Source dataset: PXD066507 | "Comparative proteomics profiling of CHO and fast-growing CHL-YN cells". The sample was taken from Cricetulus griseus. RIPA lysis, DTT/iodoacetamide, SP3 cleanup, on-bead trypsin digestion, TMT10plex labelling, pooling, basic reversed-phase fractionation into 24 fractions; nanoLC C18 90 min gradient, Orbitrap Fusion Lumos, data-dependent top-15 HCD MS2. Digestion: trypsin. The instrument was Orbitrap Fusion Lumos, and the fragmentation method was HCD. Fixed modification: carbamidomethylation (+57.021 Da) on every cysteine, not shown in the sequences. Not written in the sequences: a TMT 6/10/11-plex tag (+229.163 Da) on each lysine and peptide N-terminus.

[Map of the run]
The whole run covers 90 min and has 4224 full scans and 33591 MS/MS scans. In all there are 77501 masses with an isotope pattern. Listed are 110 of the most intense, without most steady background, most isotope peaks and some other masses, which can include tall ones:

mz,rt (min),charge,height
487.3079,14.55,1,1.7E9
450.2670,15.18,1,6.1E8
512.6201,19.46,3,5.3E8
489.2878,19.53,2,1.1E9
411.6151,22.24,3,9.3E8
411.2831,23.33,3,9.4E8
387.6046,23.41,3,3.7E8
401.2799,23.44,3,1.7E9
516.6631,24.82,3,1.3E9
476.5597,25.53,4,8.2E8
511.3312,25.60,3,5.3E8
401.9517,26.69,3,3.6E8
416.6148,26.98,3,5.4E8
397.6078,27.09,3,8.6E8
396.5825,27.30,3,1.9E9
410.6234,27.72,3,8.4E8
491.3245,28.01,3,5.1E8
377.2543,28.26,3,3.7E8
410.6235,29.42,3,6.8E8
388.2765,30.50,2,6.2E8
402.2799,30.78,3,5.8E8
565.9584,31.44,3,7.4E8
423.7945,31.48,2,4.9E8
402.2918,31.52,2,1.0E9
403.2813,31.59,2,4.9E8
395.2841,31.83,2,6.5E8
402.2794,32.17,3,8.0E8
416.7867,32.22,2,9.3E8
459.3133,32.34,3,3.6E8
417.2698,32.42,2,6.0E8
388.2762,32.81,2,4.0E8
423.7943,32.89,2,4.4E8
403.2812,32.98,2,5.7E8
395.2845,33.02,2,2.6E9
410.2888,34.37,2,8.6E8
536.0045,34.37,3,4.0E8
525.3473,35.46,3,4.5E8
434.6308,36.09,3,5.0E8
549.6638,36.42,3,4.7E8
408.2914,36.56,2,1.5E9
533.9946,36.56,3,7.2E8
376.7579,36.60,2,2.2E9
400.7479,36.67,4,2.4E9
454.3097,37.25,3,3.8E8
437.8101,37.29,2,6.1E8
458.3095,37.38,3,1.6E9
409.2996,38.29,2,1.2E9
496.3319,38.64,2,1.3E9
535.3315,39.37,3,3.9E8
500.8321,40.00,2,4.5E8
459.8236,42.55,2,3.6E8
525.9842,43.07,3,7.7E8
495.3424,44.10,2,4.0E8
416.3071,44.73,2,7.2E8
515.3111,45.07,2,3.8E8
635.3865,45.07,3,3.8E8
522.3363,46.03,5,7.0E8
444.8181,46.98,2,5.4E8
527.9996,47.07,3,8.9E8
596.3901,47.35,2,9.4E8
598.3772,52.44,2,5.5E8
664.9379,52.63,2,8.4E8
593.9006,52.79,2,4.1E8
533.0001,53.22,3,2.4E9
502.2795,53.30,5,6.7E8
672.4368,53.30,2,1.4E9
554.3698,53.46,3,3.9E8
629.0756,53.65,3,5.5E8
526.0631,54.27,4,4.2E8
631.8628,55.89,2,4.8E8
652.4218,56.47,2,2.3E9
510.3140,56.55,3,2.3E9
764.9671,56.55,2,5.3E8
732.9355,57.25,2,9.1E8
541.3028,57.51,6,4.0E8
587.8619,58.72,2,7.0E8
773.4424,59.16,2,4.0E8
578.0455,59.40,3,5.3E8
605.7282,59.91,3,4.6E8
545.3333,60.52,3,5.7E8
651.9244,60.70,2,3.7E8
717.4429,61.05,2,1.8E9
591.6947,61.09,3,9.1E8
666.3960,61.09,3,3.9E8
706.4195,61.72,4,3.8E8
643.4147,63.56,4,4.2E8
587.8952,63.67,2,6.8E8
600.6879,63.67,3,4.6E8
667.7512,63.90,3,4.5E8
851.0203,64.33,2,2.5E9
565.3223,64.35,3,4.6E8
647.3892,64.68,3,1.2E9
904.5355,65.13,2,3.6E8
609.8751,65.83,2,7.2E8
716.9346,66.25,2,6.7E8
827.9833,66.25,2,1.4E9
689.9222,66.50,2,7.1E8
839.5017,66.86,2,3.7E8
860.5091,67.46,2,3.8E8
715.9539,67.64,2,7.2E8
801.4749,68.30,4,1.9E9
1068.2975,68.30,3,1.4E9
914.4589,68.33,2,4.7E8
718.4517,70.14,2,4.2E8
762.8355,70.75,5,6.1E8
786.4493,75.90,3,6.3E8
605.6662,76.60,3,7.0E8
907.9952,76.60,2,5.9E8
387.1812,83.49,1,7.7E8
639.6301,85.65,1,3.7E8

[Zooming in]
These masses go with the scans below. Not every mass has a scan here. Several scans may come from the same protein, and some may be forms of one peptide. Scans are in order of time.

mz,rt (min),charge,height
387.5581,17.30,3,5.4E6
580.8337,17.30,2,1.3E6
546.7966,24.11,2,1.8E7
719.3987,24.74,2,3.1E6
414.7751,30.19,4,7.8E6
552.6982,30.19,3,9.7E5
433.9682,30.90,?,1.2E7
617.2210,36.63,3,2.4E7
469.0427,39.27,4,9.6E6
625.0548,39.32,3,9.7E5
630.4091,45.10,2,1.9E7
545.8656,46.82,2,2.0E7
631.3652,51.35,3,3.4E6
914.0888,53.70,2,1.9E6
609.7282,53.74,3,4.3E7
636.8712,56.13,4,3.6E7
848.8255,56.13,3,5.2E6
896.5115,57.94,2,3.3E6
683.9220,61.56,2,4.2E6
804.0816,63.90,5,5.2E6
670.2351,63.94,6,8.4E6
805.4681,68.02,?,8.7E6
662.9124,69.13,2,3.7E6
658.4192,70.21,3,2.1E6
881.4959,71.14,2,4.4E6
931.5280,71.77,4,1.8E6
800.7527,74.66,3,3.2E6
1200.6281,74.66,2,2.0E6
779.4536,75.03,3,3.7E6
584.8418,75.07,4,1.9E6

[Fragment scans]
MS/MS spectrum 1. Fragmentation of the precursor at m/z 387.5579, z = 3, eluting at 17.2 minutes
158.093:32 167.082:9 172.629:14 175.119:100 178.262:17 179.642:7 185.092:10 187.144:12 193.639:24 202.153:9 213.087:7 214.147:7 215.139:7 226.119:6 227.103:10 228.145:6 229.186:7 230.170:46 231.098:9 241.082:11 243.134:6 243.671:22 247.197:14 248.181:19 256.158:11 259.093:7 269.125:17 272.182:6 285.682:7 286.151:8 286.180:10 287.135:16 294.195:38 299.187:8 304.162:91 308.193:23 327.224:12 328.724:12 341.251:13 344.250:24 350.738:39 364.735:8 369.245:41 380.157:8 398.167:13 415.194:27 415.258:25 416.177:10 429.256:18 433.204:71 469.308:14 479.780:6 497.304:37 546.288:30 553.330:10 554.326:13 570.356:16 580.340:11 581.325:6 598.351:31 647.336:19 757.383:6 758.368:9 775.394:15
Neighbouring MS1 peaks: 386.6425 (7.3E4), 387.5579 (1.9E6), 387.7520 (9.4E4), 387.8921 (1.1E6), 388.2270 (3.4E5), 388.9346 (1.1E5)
Candidate sequences: {"RQTIEER": "firm, 99%"}
Fragment ions: {"158.093": "y(1)-NH3", "175.119": "y(1)", "187.144": "int TI-CO", "193.639": "b(1) 2+", "215.139": "int TI", "230.170": "cleaved tag", "231.098": "int EE-CO", "241.082": "int EE-H2O", "243.134": "int IE", "259.093": "int EE", "286.151": "y(2)-H2O", "287.135": "y(2)-NH3", "299.187": "b(3)-H2O 2+", "304.162": "y(2)", "308.193": "b(3) 2+", "364.735": "b(4) 2+", "415.194": "y(3)-H2O", "416.177": "y(3)-NH3", "429.256": "b(5) 2+", "433.204": "y(3)", "497.304": "b(2)-NH3", "546.288": "y(4)", "598.351": "b(3)-NH3", "647.336": "y(5)", "757.383": "y(6)-H2O", "758.368": "y(6)-NH3", "775.394": "y(6)"}

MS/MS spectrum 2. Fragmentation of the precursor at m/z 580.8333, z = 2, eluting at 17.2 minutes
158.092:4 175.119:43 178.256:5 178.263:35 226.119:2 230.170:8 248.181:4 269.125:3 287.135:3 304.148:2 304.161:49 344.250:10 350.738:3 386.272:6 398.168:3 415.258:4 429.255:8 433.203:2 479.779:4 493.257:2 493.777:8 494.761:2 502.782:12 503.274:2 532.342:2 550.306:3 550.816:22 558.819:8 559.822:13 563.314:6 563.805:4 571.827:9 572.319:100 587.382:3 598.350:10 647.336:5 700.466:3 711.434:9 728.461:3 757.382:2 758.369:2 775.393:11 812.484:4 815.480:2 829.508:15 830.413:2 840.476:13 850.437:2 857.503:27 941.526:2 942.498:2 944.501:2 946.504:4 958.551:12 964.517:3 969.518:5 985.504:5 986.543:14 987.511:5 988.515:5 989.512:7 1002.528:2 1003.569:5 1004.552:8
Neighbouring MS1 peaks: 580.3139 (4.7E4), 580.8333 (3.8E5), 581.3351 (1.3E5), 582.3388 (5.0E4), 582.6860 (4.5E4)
The same neutral mass as scan 1, in a different charge state and at about the same time. The peaks in common include that scan's b(5) 2+, y(1), y(2), y(3), y(5) and y(6).
Candidate sequences: {"RQTIEER": "firm, 98%"}
Fragment ions: {"158.092": "y(1)-NH3", "175.119": "y(1)", "230.170": "cleaved tag", "287.135": "y(2)-NH3", "304.161": "y(2)", "386.272": "b(1)", "429.255": "b(5) 2+", "433.203": "y(3)", "493.777": "b(6) 2+", "571.827": "parent-H2O 2+", "572.319": "parent-NH3 2+", "587.382": "a(3)", "598.350": "b(3)-NH3", "647.336": "y(5)", "700.466": "a(4)", "711.434": "b(4)-NH3", "728.461": "b(4)", "757.382": "y(6)-H2O", "758.369": "y(6)-NH3", "775.393": "y(6)", "829.508": "a(5)", "840.476": "b(5)-NH3", "857.503": "b(5)", "958.551": "a(6)", "969.518": "b(6)-NH3", "986.543": "b(6)"}

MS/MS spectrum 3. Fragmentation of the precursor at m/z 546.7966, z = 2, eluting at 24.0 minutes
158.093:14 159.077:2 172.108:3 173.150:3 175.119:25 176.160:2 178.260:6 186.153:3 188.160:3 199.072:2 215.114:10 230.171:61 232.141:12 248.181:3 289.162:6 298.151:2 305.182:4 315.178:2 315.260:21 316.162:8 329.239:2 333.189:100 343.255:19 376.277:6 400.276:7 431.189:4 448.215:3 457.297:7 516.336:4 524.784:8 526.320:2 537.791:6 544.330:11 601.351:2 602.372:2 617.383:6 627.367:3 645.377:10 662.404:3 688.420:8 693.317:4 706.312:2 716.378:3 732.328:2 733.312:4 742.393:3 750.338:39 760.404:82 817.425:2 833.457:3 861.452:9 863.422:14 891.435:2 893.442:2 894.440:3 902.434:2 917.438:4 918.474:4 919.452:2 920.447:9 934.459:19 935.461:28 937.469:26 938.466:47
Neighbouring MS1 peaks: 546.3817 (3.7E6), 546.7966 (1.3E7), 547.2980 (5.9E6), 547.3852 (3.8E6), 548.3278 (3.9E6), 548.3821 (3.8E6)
Candidate sequences: {"IGGSTDTGR": "firm, 99%"}
Fragment ions: {"158.093": "y(1)-NH3", "159.077": "int TG", "175.119": "y(1)", "215.114": "y(2)-NH3", "230.171": "cleaved tag", "232.141": "y(2)", "315.178": "y(3)-H2O", "315.260": "a(1)", "316.162": "y(3)-NH3", "333.189": "y(3)", "343.255": "b(1)", "400.276": "b(2)", "431.189": "y(4)-NH3", "448.215": "y(4)", "457.297": "b(3)", "516.336": "a(4)", "526.320": "b(4)-H2O", "537.791": "parent-H2O 2+", "544.330": "b(4)", "617.383": "a(5)", "627.367": "b(5)-H2O", "645.377": "b(5)", "693.317": "y(7)", "732.328": "y(8)-H2O", "733.312": "y(8)-NH3", "742.393": "b(6)-H2O", "750.338": "y(8)", "760.404": "b(6)", "833.457": "a(7)", "861.452": "b(7)", "918.474": "b(8)"}

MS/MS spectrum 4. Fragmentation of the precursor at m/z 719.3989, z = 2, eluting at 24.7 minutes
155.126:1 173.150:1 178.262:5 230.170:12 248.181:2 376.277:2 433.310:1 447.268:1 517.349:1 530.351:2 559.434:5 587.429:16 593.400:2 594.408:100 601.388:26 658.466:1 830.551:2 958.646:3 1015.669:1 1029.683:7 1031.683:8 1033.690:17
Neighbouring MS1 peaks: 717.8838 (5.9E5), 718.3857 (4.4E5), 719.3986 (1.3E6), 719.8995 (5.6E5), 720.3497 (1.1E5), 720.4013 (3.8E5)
Candidate sequences: no peptide assigned

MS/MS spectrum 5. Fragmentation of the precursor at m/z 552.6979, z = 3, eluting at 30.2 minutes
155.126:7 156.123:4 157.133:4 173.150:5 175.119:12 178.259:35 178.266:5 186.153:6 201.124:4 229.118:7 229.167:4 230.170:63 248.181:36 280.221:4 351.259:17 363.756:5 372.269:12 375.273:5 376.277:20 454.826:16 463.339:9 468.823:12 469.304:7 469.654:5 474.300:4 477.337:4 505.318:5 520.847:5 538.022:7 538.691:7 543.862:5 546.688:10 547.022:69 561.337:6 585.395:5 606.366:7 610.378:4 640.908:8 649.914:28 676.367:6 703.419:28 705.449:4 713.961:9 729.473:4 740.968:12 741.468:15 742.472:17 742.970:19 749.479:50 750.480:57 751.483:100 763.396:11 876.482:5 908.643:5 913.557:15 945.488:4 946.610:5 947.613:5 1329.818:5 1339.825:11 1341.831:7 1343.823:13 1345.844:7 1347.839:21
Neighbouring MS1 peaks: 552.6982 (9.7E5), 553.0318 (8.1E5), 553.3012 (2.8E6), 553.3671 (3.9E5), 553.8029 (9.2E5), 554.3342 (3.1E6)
Candidate sequences: {"KRPLPTEK": "firm, 99%"}
Fragment ions: {"230.170": "cleaved tag", "363.756": "b(2)-NH3 2+", "372.269": "b(2) 2+", "376.277": "y(1)", "468.823": "b(4)-NH3 2+", "477.337": "b(4) 2+", "505.318": "y(2)", "547.022": "parent-NH3 3+", "606.366": "y(3)", "640.908": "b(7) 2+", "703.419": "y(4)", "913.557": "y(6)"}

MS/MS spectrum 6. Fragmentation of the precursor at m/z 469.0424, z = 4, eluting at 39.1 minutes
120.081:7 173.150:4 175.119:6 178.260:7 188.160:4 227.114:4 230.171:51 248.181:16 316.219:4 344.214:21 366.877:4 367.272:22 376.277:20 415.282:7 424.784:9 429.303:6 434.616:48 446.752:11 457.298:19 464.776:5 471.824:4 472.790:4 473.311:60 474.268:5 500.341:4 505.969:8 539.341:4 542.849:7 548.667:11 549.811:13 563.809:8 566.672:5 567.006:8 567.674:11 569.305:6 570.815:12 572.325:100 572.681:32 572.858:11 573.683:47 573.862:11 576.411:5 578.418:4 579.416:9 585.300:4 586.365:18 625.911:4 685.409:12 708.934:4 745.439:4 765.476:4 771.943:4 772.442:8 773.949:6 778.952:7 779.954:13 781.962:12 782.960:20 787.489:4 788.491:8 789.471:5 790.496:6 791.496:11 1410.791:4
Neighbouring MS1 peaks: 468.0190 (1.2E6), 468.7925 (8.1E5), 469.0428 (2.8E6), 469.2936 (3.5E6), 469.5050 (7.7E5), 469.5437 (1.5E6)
Candidate sequences: {"NLDISRPDKK": "firm, 99%"}
Fragment ions: {"230.171": "cleaved tag", "316.219": "a(1)", "344.214": "b(1)", "367.272": "y(2) 2+", "376.277": "y(1)", "424.784": "y(3) 2+", "429.303": "a(2)", "434.616": "y(7) 3+", "457.298": "b(2)", "464.776": "b(6) 2+", "473.311": "y(4) 2+", "542.849": "y(5)-NH3 2+", "570.815": "b(8) 2+", "572.325": "b(3)", "586.365": "y(6)-NH3 2+", "685.409": "b(4)", "708.934": "y(8) 2+", "765.476": "y(9) 2+", "772.442": "b(5)"}

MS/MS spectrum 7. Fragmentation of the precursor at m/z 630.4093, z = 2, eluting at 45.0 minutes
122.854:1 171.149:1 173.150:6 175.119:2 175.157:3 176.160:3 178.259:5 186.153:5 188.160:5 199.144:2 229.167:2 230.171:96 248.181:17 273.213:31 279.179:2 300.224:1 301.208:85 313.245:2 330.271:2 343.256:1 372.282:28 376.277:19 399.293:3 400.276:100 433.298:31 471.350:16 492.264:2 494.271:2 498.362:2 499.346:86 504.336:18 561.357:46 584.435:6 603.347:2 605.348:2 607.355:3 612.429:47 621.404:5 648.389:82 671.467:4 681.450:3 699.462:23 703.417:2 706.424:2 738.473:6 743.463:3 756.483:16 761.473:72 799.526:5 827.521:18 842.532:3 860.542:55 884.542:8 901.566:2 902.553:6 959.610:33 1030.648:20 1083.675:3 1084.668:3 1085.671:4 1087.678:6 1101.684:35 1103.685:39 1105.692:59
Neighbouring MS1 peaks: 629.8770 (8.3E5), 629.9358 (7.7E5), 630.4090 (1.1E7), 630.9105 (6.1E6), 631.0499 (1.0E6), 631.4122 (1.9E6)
Candidate sequences: {"AVVLSGAGK": "firm, 99%"}
Fragment ions: {"171.149": "int VV-CO", "199.144": "int VV", "230.171": "cleaved tag", "273.213": "a(1)", "301.208": "b(1)", "372.282": "a(2)", "376.277": "y(1)", "400.276": "b(2)", "433.298": "y(2)", "471.350": "a(3)", "499.346": "b(3)", "504.336": "y(3)", "561.357": "y(4)", "584.435": "a(4)", "612.429": "b(4)", "621.404": "parent-H2O 2+", "648.389": "y(5)", "671.467": "a(5)", "681.450": "b(5)-H2O", "699.462": "b(5)", "738.473": "b(6)-H2O", "743.463": "y(6)-H2O", "756.483": "b(6)", "761.473": "y(6)", "799.526": "a(7)", "827.521": "b(7)", "842.532": "y(7)-H2O", "860.542": "y(7)", "884.542": "b(8)", "959.610": "y(8)"}

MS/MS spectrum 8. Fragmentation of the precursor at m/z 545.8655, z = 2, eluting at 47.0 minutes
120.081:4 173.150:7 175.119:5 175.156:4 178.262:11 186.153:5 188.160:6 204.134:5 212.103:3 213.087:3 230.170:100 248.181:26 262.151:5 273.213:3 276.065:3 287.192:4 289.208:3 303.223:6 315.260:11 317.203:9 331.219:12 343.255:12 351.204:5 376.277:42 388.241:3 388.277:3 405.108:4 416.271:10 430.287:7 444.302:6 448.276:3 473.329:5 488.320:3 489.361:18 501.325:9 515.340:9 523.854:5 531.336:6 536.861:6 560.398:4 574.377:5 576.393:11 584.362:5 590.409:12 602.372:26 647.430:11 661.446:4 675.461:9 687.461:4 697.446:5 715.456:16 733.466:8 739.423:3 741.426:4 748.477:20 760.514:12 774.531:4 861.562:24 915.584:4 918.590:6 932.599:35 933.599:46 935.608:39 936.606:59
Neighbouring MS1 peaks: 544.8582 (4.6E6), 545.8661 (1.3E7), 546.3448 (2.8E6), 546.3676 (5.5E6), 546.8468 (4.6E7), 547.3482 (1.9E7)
Candidate sequences: unidentified

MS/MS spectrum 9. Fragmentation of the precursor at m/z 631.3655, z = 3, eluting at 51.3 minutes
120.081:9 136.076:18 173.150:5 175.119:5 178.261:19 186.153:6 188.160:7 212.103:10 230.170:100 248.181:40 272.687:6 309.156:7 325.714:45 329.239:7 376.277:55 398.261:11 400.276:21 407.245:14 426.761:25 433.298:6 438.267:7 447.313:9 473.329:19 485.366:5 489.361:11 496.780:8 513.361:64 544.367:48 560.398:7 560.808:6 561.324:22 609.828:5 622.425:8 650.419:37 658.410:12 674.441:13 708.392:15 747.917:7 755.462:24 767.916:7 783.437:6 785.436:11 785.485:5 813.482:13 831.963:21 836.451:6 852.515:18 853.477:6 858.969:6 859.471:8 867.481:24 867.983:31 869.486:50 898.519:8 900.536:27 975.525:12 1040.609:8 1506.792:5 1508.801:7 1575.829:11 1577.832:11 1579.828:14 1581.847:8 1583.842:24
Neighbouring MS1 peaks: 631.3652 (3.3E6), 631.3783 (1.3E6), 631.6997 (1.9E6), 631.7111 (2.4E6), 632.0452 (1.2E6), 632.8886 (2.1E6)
Candidate sequences: {"PAYFQRPENALK": "firm, 99%"}
Fragment ions: {"120.081": "Imm-F", "136.076": "Imm-Y", "230.170": "cleaved tag", "376.277": "y(1)", "398.261": "b(2)", "489.361": "y(2)", "496.780": "b(6) 2+", "560.398": "y(3)", "561.324": "b(3)", "609.828": "b(8) 2+", "674.441": "y(4)", "708.392": "b(4)", "747.917": "y(10) 2+", "783.437": "y(11) 2+", "836.451": "b(5)", "900.536": "y(6)", "975.525": "b(6)-NH3"}

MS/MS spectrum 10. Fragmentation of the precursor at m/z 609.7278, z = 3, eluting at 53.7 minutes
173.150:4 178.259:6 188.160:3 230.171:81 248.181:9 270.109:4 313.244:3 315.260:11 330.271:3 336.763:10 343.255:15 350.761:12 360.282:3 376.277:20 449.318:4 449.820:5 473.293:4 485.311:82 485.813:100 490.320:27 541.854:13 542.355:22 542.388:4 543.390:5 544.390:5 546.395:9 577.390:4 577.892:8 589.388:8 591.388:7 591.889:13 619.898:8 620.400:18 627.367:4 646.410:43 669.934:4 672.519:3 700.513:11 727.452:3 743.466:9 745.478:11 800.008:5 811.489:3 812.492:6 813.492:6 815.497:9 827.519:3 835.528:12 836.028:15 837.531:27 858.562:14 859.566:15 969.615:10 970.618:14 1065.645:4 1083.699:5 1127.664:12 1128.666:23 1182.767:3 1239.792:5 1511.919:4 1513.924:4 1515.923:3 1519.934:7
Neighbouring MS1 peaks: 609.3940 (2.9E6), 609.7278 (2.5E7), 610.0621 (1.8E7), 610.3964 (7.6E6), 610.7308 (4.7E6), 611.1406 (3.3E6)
Candidate sequences: {"LKPGDLVGVNK": "firm, 99%"}
Fragment ions: {"230.171": "cleaved tag", "270.109": "int PGD", "315.260": "a(1)", "343.255": "b(1)", "350.761": "b(2) 2+", "376.277": "y(1)", "473.293": "y(2)-NH3", "485.311": "b(5) 2+", "485.813": "b(5) 2+ M+1", "490.320": "y(2)", "541.854": "b(6) 2+", "589.388": "y(3)", "591.388": "b(7) 2+", "619.898": "b(8) 2+", "627.367": "int KPGD", "646.410": "y(4)", "672.519": "a(2)", "700.513": "b(2)", "745.478": "y(5)", "858.562": "y(6)", "969.615": "b(5)", "1127.664": "y(9)"}

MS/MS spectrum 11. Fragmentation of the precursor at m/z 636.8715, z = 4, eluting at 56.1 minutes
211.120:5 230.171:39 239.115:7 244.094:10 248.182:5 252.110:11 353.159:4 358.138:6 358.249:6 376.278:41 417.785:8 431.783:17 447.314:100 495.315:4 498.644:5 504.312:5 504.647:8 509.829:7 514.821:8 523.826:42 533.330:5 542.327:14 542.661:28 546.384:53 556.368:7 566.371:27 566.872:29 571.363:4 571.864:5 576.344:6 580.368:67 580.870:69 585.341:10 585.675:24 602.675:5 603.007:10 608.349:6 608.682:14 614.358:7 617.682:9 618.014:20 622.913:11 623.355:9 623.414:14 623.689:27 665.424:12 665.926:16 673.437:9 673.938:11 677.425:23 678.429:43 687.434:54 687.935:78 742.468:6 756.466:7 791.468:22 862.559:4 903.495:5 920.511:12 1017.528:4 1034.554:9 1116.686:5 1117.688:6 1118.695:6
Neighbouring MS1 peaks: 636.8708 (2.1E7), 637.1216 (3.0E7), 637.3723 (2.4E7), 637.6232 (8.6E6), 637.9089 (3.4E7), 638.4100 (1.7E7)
Candidate sequences: {"AGKFPSLLTHNENMVAK": "firm, 99%"}
Fragment ions: {"211.120": "int TH-CO", "230.171": "cleaved tag", "239.115": "int TH", "244.094": "int NE", "252.110": "int HN", "353.159": "int THN", "358.138": "int NEN", "358.249": "b(3) 2+", "376.278": "y(1)", "431.783": "b(4) 2+", "447.314": "y(2)", "504.312": "b(10) 3+", "504.647": "b(10) 3+ M+1", "514.821": "b(6)-H2O 2+", "523.826": "b(6) 2+", "542.327": "b(11) 3+", "546.384": "y(3)", "571.363": "b(7)-H2O 2+", "571.864": "b(7)-H2O 2+ M+1", "580.368": "b(7) 2+", "580.870": "b(7) 2+ M+1", "585.341": "b(12) 3+", "623.355": "b(13) 3+", "677.425": "y(4)", "678.429": "b(9)-H2O 2+", "687.434": "b(9) 2+", "687.935": "b(9) 2+ M+1", "791.468": "y(5)", "862.559": "b(4)", "920.511": "y(6)", "1017.528": "y(7)-NH3", "1034.554": "y(7)"}

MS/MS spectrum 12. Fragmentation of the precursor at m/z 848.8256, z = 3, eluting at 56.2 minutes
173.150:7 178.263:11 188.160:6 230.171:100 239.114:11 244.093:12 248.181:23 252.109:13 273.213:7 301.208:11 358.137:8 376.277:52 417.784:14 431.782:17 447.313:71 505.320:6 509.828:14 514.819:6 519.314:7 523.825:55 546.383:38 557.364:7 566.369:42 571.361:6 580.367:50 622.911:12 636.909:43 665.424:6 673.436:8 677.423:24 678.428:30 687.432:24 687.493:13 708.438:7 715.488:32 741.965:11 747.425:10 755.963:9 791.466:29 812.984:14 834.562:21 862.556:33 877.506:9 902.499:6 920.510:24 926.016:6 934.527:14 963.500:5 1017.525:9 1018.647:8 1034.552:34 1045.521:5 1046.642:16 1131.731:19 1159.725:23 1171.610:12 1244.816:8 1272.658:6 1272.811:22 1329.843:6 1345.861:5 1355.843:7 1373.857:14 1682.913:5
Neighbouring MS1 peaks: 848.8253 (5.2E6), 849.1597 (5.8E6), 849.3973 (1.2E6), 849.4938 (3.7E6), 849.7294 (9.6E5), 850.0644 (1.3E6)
Same neutral mass as scan 11, at another charge and at about the same time. Recurring here: that scan's b(9) 2+, y(1), y(2), y(3), y(4), y(5), y(6) and y(7).
Candidate sequences: {"AGKFPSLLTHNENMVAK": "firm, 99%"}
Fragment ions: {"230.171": "cleaved tag", "239.114": "int TH", "244.093": "int NE", "252.109": "int HN", "273.213": "a(1)", "301.208": "b(1)", "358.137": "int NEN", "376.277": "y(1)", "431.782": "b(4) 2+", "447.313": "y(2)", "514.819": "b(6)-H2O 2+", "523.825": "b(6) 2+", "546.383": "y(3)", "571.361": "b(7)-H2O 2+", "580.367": "b(7) 2+", "636.909": "b(8) 2+", "677.423": "y(4)", "678.428": "b(9)-H2O 2+", "687.432": "b(9) 2+", "687.493": "a(3)", "715.488": "b(3)", "755.963": "b(10) 2+", "791.466": "y(5)", "812.984": "b(11) 2+", "834.562": "a(4)", "862.556": "b(4)", "877.506": "b(12) 2+", "902.499": "y(6)-H2O", "920.510": "y(6)", "926.016": "b(13)-NH3 2+", "934.527": "b(13) 2+", "1017.525": "y(7)-NH3", "1018.647": "a(6)", "1034.552": "y(7)", "1046.642": "b(6)", "1131.731": "a(7)", "1159.725": "b(7)", "1171.610": "y(8)", "1244.816": "a(8)", "1272.658": "y(9)", "1272.811": "b(8)", "1345.861": "a(9)", "1355.843": "b(9)-H2O", "1373.857": "b(9)", "1682.913": "y(13)"}

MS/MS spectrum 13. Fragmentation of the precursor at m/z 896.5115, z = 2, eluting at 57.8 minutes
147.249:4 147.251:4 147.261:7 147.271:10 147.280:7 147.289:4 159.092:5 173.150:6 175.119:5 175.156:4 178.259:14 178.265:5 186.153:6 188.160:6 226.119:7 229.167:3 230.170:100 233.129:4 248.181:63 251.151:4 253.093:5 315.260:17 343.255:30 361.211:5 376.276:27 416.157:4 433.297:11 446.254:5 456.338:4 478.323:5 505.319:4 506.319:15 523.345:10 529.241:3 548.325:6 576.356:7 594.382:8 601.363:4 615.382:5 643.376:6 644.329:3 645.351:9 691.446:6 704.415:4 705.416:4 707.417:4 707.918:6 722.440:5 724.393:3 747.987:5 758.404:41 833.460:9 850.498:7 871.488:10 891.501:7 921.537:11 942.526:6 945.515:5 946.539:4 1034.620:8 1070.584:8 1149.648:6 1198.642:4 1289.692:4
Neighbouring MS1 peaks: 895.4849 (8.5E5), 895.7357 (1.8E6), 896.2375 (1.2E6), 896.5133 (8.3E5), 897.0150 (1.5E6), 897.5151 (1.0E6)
Candidate sequences: {"LYHDIAQQAFK": "firm, 99%"}
Fragment ions: {"230.170": "cleaved tag", "315.260": "a(1)", "343.255": "b(1)", "376.276": "y(1)", "416.157": "int YHD", "478.323": "a(2)", "506.319": "b(2)", "523.345": "y(2)", "529.241": "int YHDI", "594.382": "y(3)", "615.382": "a(3)", "643.376": "b(3)", "705.416": "y(4)-NH3", "722.440": "y(4)", "758.404": "b(4)", "850.498": "y(5)", "871.488": "b(5)", "921.537": "y(6)", "942.526": "b(6)", "1034.620": "y(7)", "1070.584": "b(7)", "1149.648": "y(8)", "1198.642": "b(8)"}

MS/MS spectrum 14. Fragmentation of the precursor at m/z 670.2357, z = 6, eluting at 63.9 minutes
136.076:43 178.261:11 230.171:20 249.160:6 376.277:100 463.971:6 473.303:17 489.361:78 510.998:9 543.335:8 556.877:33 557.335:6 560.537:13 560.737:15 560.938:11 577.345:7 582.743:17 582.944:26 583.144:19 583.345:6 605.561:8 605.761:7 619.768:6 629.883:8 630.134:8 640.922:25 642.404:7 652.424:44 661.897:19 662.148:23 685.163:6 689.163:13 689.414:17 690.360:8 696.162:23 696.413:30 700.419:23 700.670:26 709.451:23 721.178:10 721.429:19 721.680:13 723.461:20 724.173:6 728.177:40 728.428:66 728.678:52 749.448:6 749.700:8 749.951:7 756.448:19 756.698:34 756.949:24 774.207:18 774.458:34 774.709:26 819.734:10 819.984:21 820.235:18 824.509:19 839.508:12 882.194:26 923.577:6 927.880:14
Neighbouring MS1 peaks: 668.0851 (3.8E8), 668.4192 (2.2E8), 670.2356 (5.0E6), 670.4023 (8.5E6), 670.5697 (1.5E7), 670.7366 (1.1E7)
Candidate sequences: {"ALEVIKPAHILQEKEEQHQLAVTAYLK": "firm, 99%"}
Fragment ions: {"136.076": "Imm-Y", "230.171": "cleaved tag", "376.277": "y(1)", "473.303": "b(9) 3+", "489.361": "y(2)", "510.998": "b(10) 3+", "543.335": "b(3)", "556.877": "b(6) 2+", "640.922": "b(8) 2+", "642.404": "b(4)", "652.424": "y(3)", "709.451": "b(9) 2+", "723.461": "y(4)", "824.509": "y(5)", "839.508": "b(16) 3+", "882.194": "b(17) 3+", "923.577": "y(6)", "927.880": "b(18) 3+"}

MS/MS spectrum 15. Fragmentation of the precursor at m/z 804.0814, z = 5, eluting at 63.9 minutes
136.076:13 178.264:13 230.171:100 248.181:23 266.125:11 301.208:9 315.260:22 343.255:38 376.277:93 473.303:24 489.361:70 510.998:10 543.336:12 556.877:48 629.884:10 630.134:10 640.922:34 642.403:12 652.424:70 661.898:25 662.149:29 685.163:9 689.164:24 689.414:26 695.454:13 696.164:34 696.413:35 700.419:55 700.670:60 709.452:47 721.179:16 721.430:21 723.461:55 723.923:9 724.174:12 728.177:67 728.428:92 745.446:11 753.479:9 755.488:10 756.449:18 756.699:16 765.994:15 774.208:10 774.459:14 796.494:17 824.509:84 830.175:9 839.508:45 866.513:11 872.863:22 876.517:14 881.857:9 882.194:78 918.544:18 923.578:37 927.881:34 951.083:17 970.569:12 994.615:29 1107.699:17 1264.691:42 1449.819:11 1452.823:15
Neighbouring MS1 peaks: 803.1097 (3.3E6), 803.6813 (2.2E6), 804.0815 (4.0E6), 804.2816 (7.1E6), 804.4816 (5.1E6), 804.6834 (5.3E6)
The same neutral mass as scan 14, at another charge and at about the same time. Recurring here: scan 14's b(17) 3+, b(18) 3+, y(1), y(2), y(3), y(4), y(5) and y(6).
Candidate sequences: {"ALEVIKPAHILQEKEEQHQLAVTAYLK": "firm, 99%"}
Fragment ions: {"136.076": "Imm-Y", "230.171": "cleaved tag", "266.125": "int QH", "301.208": "b(1)", "376.277": "y(1)", "473.303": "b(9) 3+", "489.361": "y(2)", "510.998": "b(10) 3+", "543.336": "b(3)", "556.877": "b(6) 2+", "640.922": "b(8) 2+", "642.403": "b(4)", "652.424": "y(3)", "709.452": "b(9) 2+", "721.430": "y(25) 5+", "723.461": "y(4)", "753.479": "b(14) 3+", "755.488": "b(5)", "765.994": "b(10) 2+", "796.494": "b(15) 3+", "824.509": "y(5)", "839.508": "b(16) 3+", "882.194": "b(17) 3+", "923.578": "y(6)", "927.881": "b(18) 3+", "951.083": "b(13) 2+", "970.569": "b(19) 3+", "994.615": "y(7)", "1107.699": "y(8)", "1452.823": "y(21) 2+"}

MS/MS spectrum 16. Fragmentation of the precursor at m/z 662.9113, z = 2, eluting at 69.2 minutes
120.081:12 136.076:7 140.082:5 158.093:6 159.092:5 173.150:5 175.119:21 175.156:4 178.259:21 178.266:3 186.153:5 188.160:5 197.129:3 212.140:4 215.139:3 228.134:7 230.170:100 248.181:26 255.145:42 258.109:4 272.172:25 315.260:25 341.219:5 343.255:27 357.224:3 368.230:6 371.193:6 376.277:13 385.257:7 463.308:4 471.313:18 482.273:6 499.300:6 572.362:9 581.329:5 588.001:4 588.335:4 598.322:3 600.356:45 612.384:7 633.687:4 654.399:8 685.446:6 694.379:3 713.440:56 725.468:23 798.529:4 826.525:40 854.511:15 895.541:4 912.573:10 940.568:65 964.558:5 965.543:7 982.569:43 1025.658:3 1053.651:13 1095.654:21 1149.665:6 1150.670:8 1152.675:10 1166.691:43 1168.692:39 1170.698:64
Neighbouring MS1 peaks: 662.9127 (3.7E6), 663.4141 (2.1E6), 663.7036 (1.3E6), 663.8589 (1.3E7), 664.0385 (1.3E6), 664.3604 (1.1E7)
Candidate sequences: {"IQELLNLPR": "firm, 99%"}
Fragment ions: {"158.093": "y(1)-NH3", "175.119": "y(1)", "228.134": "int LN", "230.170": "cleaved tag", "255.145": "y(2)-NH3", "258.109": "int QE", "272.172": "y(2)", "315.260": "a(1)", "341.219": "int LLN", "343.255": "b(1)", "368.230": "y(3)-NH3", "371.193": "int QEL", "385.257": "y(3)", "471.313": "b(2)", "482.273": "y(4)-NH3", "499.300": "y(4)", "572.362": "a(3)", "600.356": "b(3)", "612.384": "y(5)", "654.399": "parent-NH3 2+", "685.446": "a(4)", "713.440": "b(4)", "725.468": "y(6)", "798.529": "a(5)", "826.525": "b(5)", "854.511": "y(7)", "912.573": "a(6)", "940.568": "b(6)", "964.558": "y(8)-H2O", "965.543": "y(8)-NH3", "982.569": "y(8)", "1025.658": "a(7)", "1053.651": "b(7)"}

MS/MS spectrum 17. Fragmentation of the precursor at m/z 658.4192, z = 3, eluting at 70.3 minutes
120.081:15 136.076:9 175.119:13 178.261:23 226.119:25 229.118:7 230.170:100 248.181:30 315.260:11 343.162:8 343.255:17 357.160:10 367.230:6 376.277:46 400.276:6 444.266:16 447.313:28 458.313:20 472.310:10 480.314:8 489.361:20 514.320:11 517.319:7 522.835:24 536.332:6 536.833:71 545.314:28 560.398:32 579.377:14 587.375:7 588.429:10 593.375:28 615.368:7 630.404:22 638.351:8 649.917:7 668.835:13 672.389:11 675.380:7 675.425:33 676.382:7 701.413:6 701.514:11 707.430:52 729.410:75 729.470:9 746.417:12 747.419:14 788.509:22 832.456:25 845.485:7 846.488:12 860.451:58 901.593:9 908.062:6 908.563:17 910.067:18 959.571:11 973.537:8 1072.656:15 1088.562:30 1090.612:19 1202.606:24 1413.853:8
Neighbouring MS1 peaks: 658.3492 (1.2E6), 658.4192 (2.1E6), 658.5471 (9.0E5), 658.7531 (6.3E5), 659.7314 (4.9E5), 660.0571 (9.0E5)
Candidate sequences: {"LKGWEIIDLAK": "firm, 99%"}
Fragment ions: {"230.170": "cleaved tag", "315.260": "a(1)", "343.255": "b(1)", "376.277": "y(1)", "447.313": "y(2)", "472.310": "b(4) 2+", "536.833": "b(5) 2+", "560.398": "y(3)", "593.375": "b(6) 2+", "649.917": "b(7) 2+", "675.425": "y(4)", "707.430": "b(8) 2+", "788.509": "y(5)", "901.593": "y(6)", "1072.656": "b(5)", "1413.853": "b(8)"}

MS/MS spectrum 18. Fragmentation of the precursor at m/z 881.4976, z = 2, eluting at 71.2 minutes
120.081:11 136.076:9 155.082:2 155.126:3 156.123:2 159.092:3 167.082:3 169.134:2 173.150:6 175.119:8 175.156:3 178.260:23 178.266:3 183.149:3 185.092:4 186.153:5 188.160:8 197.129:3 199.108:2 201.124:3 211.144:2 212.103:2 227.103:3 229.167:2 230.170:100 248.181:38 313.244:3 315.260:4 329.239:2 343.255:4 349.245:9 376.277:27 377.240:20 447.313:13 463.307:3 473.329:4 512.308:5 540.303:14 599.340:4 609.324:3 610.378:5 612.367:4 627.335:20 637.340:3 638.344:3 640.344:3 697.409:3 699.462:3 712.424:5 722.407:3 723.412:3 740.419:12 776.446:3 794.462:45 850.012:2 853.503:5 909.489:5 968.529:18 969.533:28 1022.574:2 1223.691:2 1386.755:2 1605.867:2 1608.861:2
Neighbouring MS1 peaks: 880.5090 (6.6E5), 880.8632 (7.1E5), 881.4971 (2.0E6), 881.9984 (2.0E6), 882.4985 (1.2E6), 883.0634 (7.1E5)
Candidate sequences: {"FYSLLDPSYAK": "firm, 99%"}
Fragment ions: {"120.081": "Imm-F", "136.076": "Imm-Y", "167.082": "int PS-H2O", "185.092": "int PS", "201.124": "int SL", "230.170": "cleaved tag", "349.245": "a(1)", "376.277": "y(1)", "377.240": "b(1)", "447.313": "y(2)", "512.308": "a(2)", "540.303": "b(2)", "599.340": "a(3)", "609.324": "b(3)-H2O", "610.378": "y(3)", "627.335": "b(3)", "697.409": "y(4)", "712.424": "a(4)", "722.407": "b(4)-H2O", "740.419": "b(4)", "776.446": "y(5)-H2O", "794.462": "y(5)", "853.503": "b(5)", "909.489": "y(6)", "968.529": "b(6)", "1022.574": "y(7)"}

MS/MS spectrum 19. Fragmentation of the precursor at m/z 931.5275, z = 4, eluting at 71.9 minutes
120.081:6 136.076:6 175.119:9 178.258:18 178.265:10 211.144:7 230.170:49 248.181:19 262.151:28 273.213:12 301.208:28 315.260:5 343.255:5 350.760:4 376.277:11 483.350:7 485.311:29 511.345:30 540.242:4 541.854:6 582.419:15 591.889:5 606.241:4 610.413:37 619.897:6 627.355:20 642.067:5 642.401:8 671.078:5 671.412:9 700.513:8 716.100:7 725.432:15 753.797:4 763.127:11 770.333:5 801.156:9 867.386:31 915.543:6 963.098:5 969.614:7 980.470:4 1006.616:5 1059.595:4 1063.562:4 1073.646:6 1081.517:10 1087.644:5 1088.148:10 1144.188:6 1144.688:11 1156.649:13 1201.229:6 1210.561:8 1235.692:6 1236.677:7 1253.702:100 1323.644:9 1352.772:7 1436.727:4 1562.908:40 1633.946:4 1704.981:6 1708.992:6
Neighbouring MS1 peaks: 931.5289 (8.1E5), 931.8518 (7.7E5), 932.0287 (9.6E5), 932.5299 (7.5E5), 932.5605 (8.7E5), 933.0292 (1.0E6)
Relative to scan 10, this peptide measures about 1895.92 Da heavier. The peaks in common include scan 10's b(1), b(2), b(2) 2+, b(5), b(5) 2+, b(6) 2+ and b(8) 2+.
Candidate sequences: {"LKPGDLVGVNKDSYLILETLPTEYDSR": "firm, 99%"}
Fragment ions: {"136.076": "Imm-Y", "175.119": "y(1)", "230.170": "cleaved tag", "262.151": "y(2)", "315.260": "a(1)", "343.255": "b(1)", "350.760": "b(2) 2+", "485.311": "b(5) 2+", "540.242": "y(4)", "541.854": "b(6) 2+", "606.241": "int PTEYD", "619.897": "b(8) 2+", "642.067": "b(12) 3+", "642.401": "b(12) 3+ M+1", "671.078": "b(13) 3+", "671.412": "b(13) 3+ M+1", "700.513": "b(2)", "725.432": "b(14) 3+", "763.127": "b(15) 3+", "770.333": "y(6)", "867.386": "y(7)", "969.614": "b(5)", "980.470": "y(8)", "1081.517": "y(9)", "1087.644": "b(14) 2+", "1088.148": "b(14) 2+ M+1", "1144.188": "b(15) 2+", "1144.688": "b(15) 2+ M+1", "1210.561": "y(10)", "1323.644": "y(11)", "1436.727": "y(12)"}

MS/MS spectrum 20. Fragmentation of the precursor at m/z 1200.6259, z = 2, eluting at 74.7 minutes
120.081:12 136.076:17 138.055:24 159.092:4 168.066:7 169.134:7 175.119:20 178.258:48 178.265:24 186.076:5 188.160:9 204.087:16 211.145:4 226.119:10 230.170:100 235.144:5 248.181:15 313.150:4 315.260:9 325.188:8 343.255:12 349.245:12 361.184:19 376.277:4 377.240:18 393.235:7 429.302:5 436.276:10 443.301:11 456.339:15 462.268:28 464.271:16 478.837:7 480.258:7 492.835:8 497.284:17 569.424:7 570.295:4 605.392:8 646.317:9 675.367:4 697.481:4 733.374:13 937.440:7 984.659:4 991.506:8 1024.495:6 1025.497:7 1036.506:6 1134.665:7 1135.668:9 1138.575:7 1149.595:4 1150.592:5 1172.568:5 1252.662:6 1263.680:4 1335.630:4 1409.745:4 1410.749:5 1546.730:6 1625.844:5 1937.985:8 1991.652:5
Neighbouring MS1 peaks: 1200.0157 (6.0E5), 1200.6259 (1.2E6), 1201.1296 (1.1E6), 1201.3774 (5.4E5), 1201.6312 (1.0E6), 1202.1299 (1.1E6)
Candidate sequences: {"FSPNTSQFLLVSSWDTSVR": "firm, 99%"}
Fragment ions: {"120.081": "Imm-F", "159.092": "Imm-W", "175.119": "y(1)", "230.170": "cleaved tag", "313.150": "int PNT", "349.245": "a(1)", "377.240": "b(1)", "436.276": "a(2)", "462.268": "y(4)", "464.271": "b(2)", "675.367": "b(4)", "937.440": "y(8)", "991.506": "b(7)", "1036.506": "y(9)", "1138.575": "b(8)", "1149.595": "y(10)", "1150.592": "y(10) M+1", "1409.745": "y(12)", "1410.749": "y(12) M+1"}

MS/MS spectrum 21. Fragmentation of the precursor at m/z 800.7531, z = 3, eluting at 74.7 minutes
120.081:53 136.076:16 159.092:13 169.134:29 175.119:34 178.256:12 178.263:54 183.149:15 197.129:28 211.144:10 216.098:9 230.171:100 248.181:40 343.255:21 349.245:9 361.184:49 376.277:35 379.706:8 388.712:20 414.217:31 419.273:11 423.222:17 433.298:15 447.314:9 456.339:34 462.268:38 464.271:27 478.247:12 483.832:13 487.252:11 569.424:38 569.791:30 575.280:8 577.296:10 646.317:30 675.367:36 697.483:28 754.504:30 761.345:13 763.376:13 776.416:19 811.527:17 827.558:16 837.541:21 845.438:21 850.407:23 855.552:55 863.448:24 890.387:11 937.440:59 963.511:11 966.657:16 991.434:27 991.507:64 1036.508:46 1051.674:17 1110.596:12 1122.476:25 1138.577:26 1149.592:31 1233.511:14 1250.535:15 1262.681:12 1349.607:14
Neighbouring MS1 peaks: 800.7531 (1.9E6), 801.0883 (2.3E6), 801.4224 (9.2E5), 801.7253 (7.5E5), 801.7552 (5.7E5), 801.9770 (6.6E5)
The same neutral mass as scan 20, at another charge and at about the same time. Shared peaks include scan 20's b(4), b(7), b(8), y(1), y(4), y(8), y(9) and y(10).
Candidate sequences: {"FSPNTSQFLLVSSWDTSVR": "firm, 99%"}
Fragment ions: {"120.081": "Imm-F", "159.092": "Imm-W", "175.119": "y(1)", "230.171": "cleaved tag", "349.245": "a(1)", "462.268": "y(4)", "464.271": "b(2)", "577.296": "y(5)", "675.367": "b(4)", "763.376": "y(6)", "776.416": "b(5)", "845.438": "b(6)-H2O", "850.407": "y(7)", "863.448": "b(6)", "937.440": "y(8)", "963.511": "a(7)", "991.507": "b(7)", "1036.508": "y(9)", "1138.577": "b(8)", "1149.592": "y(10)", "1262.681": "y(11)"}

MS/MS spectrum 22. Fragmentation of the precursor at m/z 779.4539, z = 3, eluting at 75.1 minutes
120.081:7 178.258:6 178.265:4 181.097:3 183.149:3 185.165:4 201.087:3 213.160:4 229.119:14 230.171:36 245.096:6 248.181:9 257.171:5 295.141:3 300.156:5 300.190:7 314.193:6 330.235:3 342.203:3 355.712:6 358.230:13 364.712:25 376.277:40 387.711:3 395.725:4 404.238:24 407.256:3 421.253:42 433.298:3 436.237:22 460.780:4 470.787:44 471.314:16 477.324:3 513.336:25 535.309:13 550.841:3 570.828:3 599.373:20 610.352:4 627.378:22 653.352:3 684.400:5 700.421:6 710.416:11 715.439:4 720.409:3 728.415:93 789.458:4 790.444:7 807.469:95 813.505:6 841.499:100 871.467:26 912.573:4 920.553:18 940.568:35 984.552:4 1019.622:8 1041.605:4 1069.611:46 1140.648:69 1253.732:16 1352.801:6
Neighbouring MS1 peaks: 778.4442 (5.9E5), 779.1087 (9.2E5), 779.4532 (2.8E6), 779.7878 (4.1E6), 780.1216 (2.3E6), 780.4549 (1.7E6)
Candidate sequences: {"QIQELVEAIVLPM[+15.9949]NHK": "firm, 99%"}
Fragment ions: {"185.165": "int LV-CO", "201.087": "int EA", "213.160": "int LV", "229.119": "int VE", "230.171": "cleaved tag", "245.096": "int PM[+15.9949]", "257.171": "y(2) 2+", "300.156": "int VEA", "314.193": "y(3) 2+", "330.235": "a(1)", "342.203": "int ELV", "355.712": "y(4)-CH4SO 2+", "358.230": "b(1)", "376.277": "y(1)", "387.711": "y(4) 2+", "404.238": "y(5)-CH4SO 2+", "436.237": "y(5) 2+", "471.314": "b(2)", "513.336": "y(2)", "599.373": "b(3)", "610.352": "y(3)-NH3", "627.378": "y(3)", "700.421": "a(4)", "710.416": "y(4)-CH4SO", "728.415": "b(4)", "807.469": "y(5)-CH4SO", "813.505": "a(5)", "841.499": "b(5)", "871.467": "y(5)", "912.573": "a(6)", "920.553": "y(6)-CH4SO", "940.568": "b(6)", "984.552": "y(6)", "1019.622": "y(7)-CH4SO", "1069.611": "b(7)", "1140.648": "b(8)", "1253.732": "b(9)", "1352.801": "b(10)"}

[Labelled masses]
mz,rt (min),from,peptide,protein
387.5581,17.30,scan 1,RQTIEER,Eif3a
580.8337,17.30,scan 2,RQTIEER,Eif3a
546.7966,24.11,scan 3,IGGSTDTGR,Stt3a
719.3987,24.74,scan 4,no label,-
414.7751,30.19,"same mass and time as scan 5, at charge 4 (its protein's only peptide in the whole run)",KRPLPTEK,Rrp1 (rests on one peptide)
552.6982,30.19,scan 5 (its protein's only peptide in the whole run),KRPLPTEK,Rrp1 (rests on one peptide)
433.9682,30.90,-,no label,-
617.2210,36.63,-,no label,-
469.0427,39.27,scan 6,NLDISRPDKK,Stt3a
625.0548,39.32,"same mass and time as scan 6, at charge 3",NLDISRPDKK,Stt3a
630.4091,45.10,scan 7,AVVLSGAGK,Ech1
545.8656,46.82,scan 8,no label,-
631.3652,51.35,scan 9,PAYFQRPENALK,Eif3a
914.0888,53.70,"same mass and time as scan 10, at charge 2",LKPGDLVGVNK,Psmc3
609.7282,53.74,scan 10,LKPGDLVGVNK,Psmc3
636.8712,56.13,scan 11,AGKFPSLLTHNENMVAK,Rpl10a
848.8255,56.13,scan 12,AGKFPSLLTHNENMVAK,Rpl10a
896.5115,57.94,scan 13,LYHDIAQQAFK,Eif3a
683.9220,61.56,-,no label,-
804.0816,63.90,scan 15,ALEVIKPAHILQEKEEQHQLAVTAYLK,Eif3a
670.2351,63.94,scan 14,ALEVIKPAHILQEKEEQHQLAVTAYLK,Eif3a
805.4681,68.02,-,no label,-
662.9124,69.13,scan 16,IQELLNLPR,Protein O-glucosyltransferase 1 (A0A061I158)
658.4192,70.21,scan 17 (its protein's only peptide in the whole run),LKGWEIIDLAK,Mtmr6 (rests on one peptide)
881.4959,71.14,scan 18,FYSLLDPSYAK,Stt3a
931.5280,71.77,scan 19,LKPGDLVGVNKDSYLILETLPTEYDSR,Psmc3
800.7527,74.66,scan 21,FSPNTSQFLLVSSWDTSVR,Bub3
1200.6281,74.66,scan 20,FSPNTSQFLLVSSWDTSVR,Bub3
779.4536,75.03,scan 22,QIQELVEAIVLPM[+15.9949]NHK,Psmc3
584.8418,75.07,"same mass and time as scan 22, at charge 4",QIQELVEAIVLPM[+15.9949]NHK,Psmc3

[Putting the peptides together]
- Scans 1, 2, 9, 13, 14 and 15: 4 peptides of Eukaryotic translation initiation factor 3 subunit A (Eif3a, A0A8C2LEX6). These scans cover residues 2-13, 173-183, 533-559 and 572-578 of its 1361 residues.
- Scans 3, 6 and 18: 3 peptides of Dolichyl-diphosphooligosaccharide--protein glycosyltransferase subunit STT3A (Stt3a, A0A9J7JKB1). These scans cover residues 378-388, 480-489 and 650-658 of its 753 residues.
- Scans 10, 19 and 22: 3 peptides of Proteasome (prosome, macropain) 26S subunit, ATPase 3 (Psmc3, A0A8C2QDK8). These scans cover residues 148-174 and 197-212 of its 447 residues.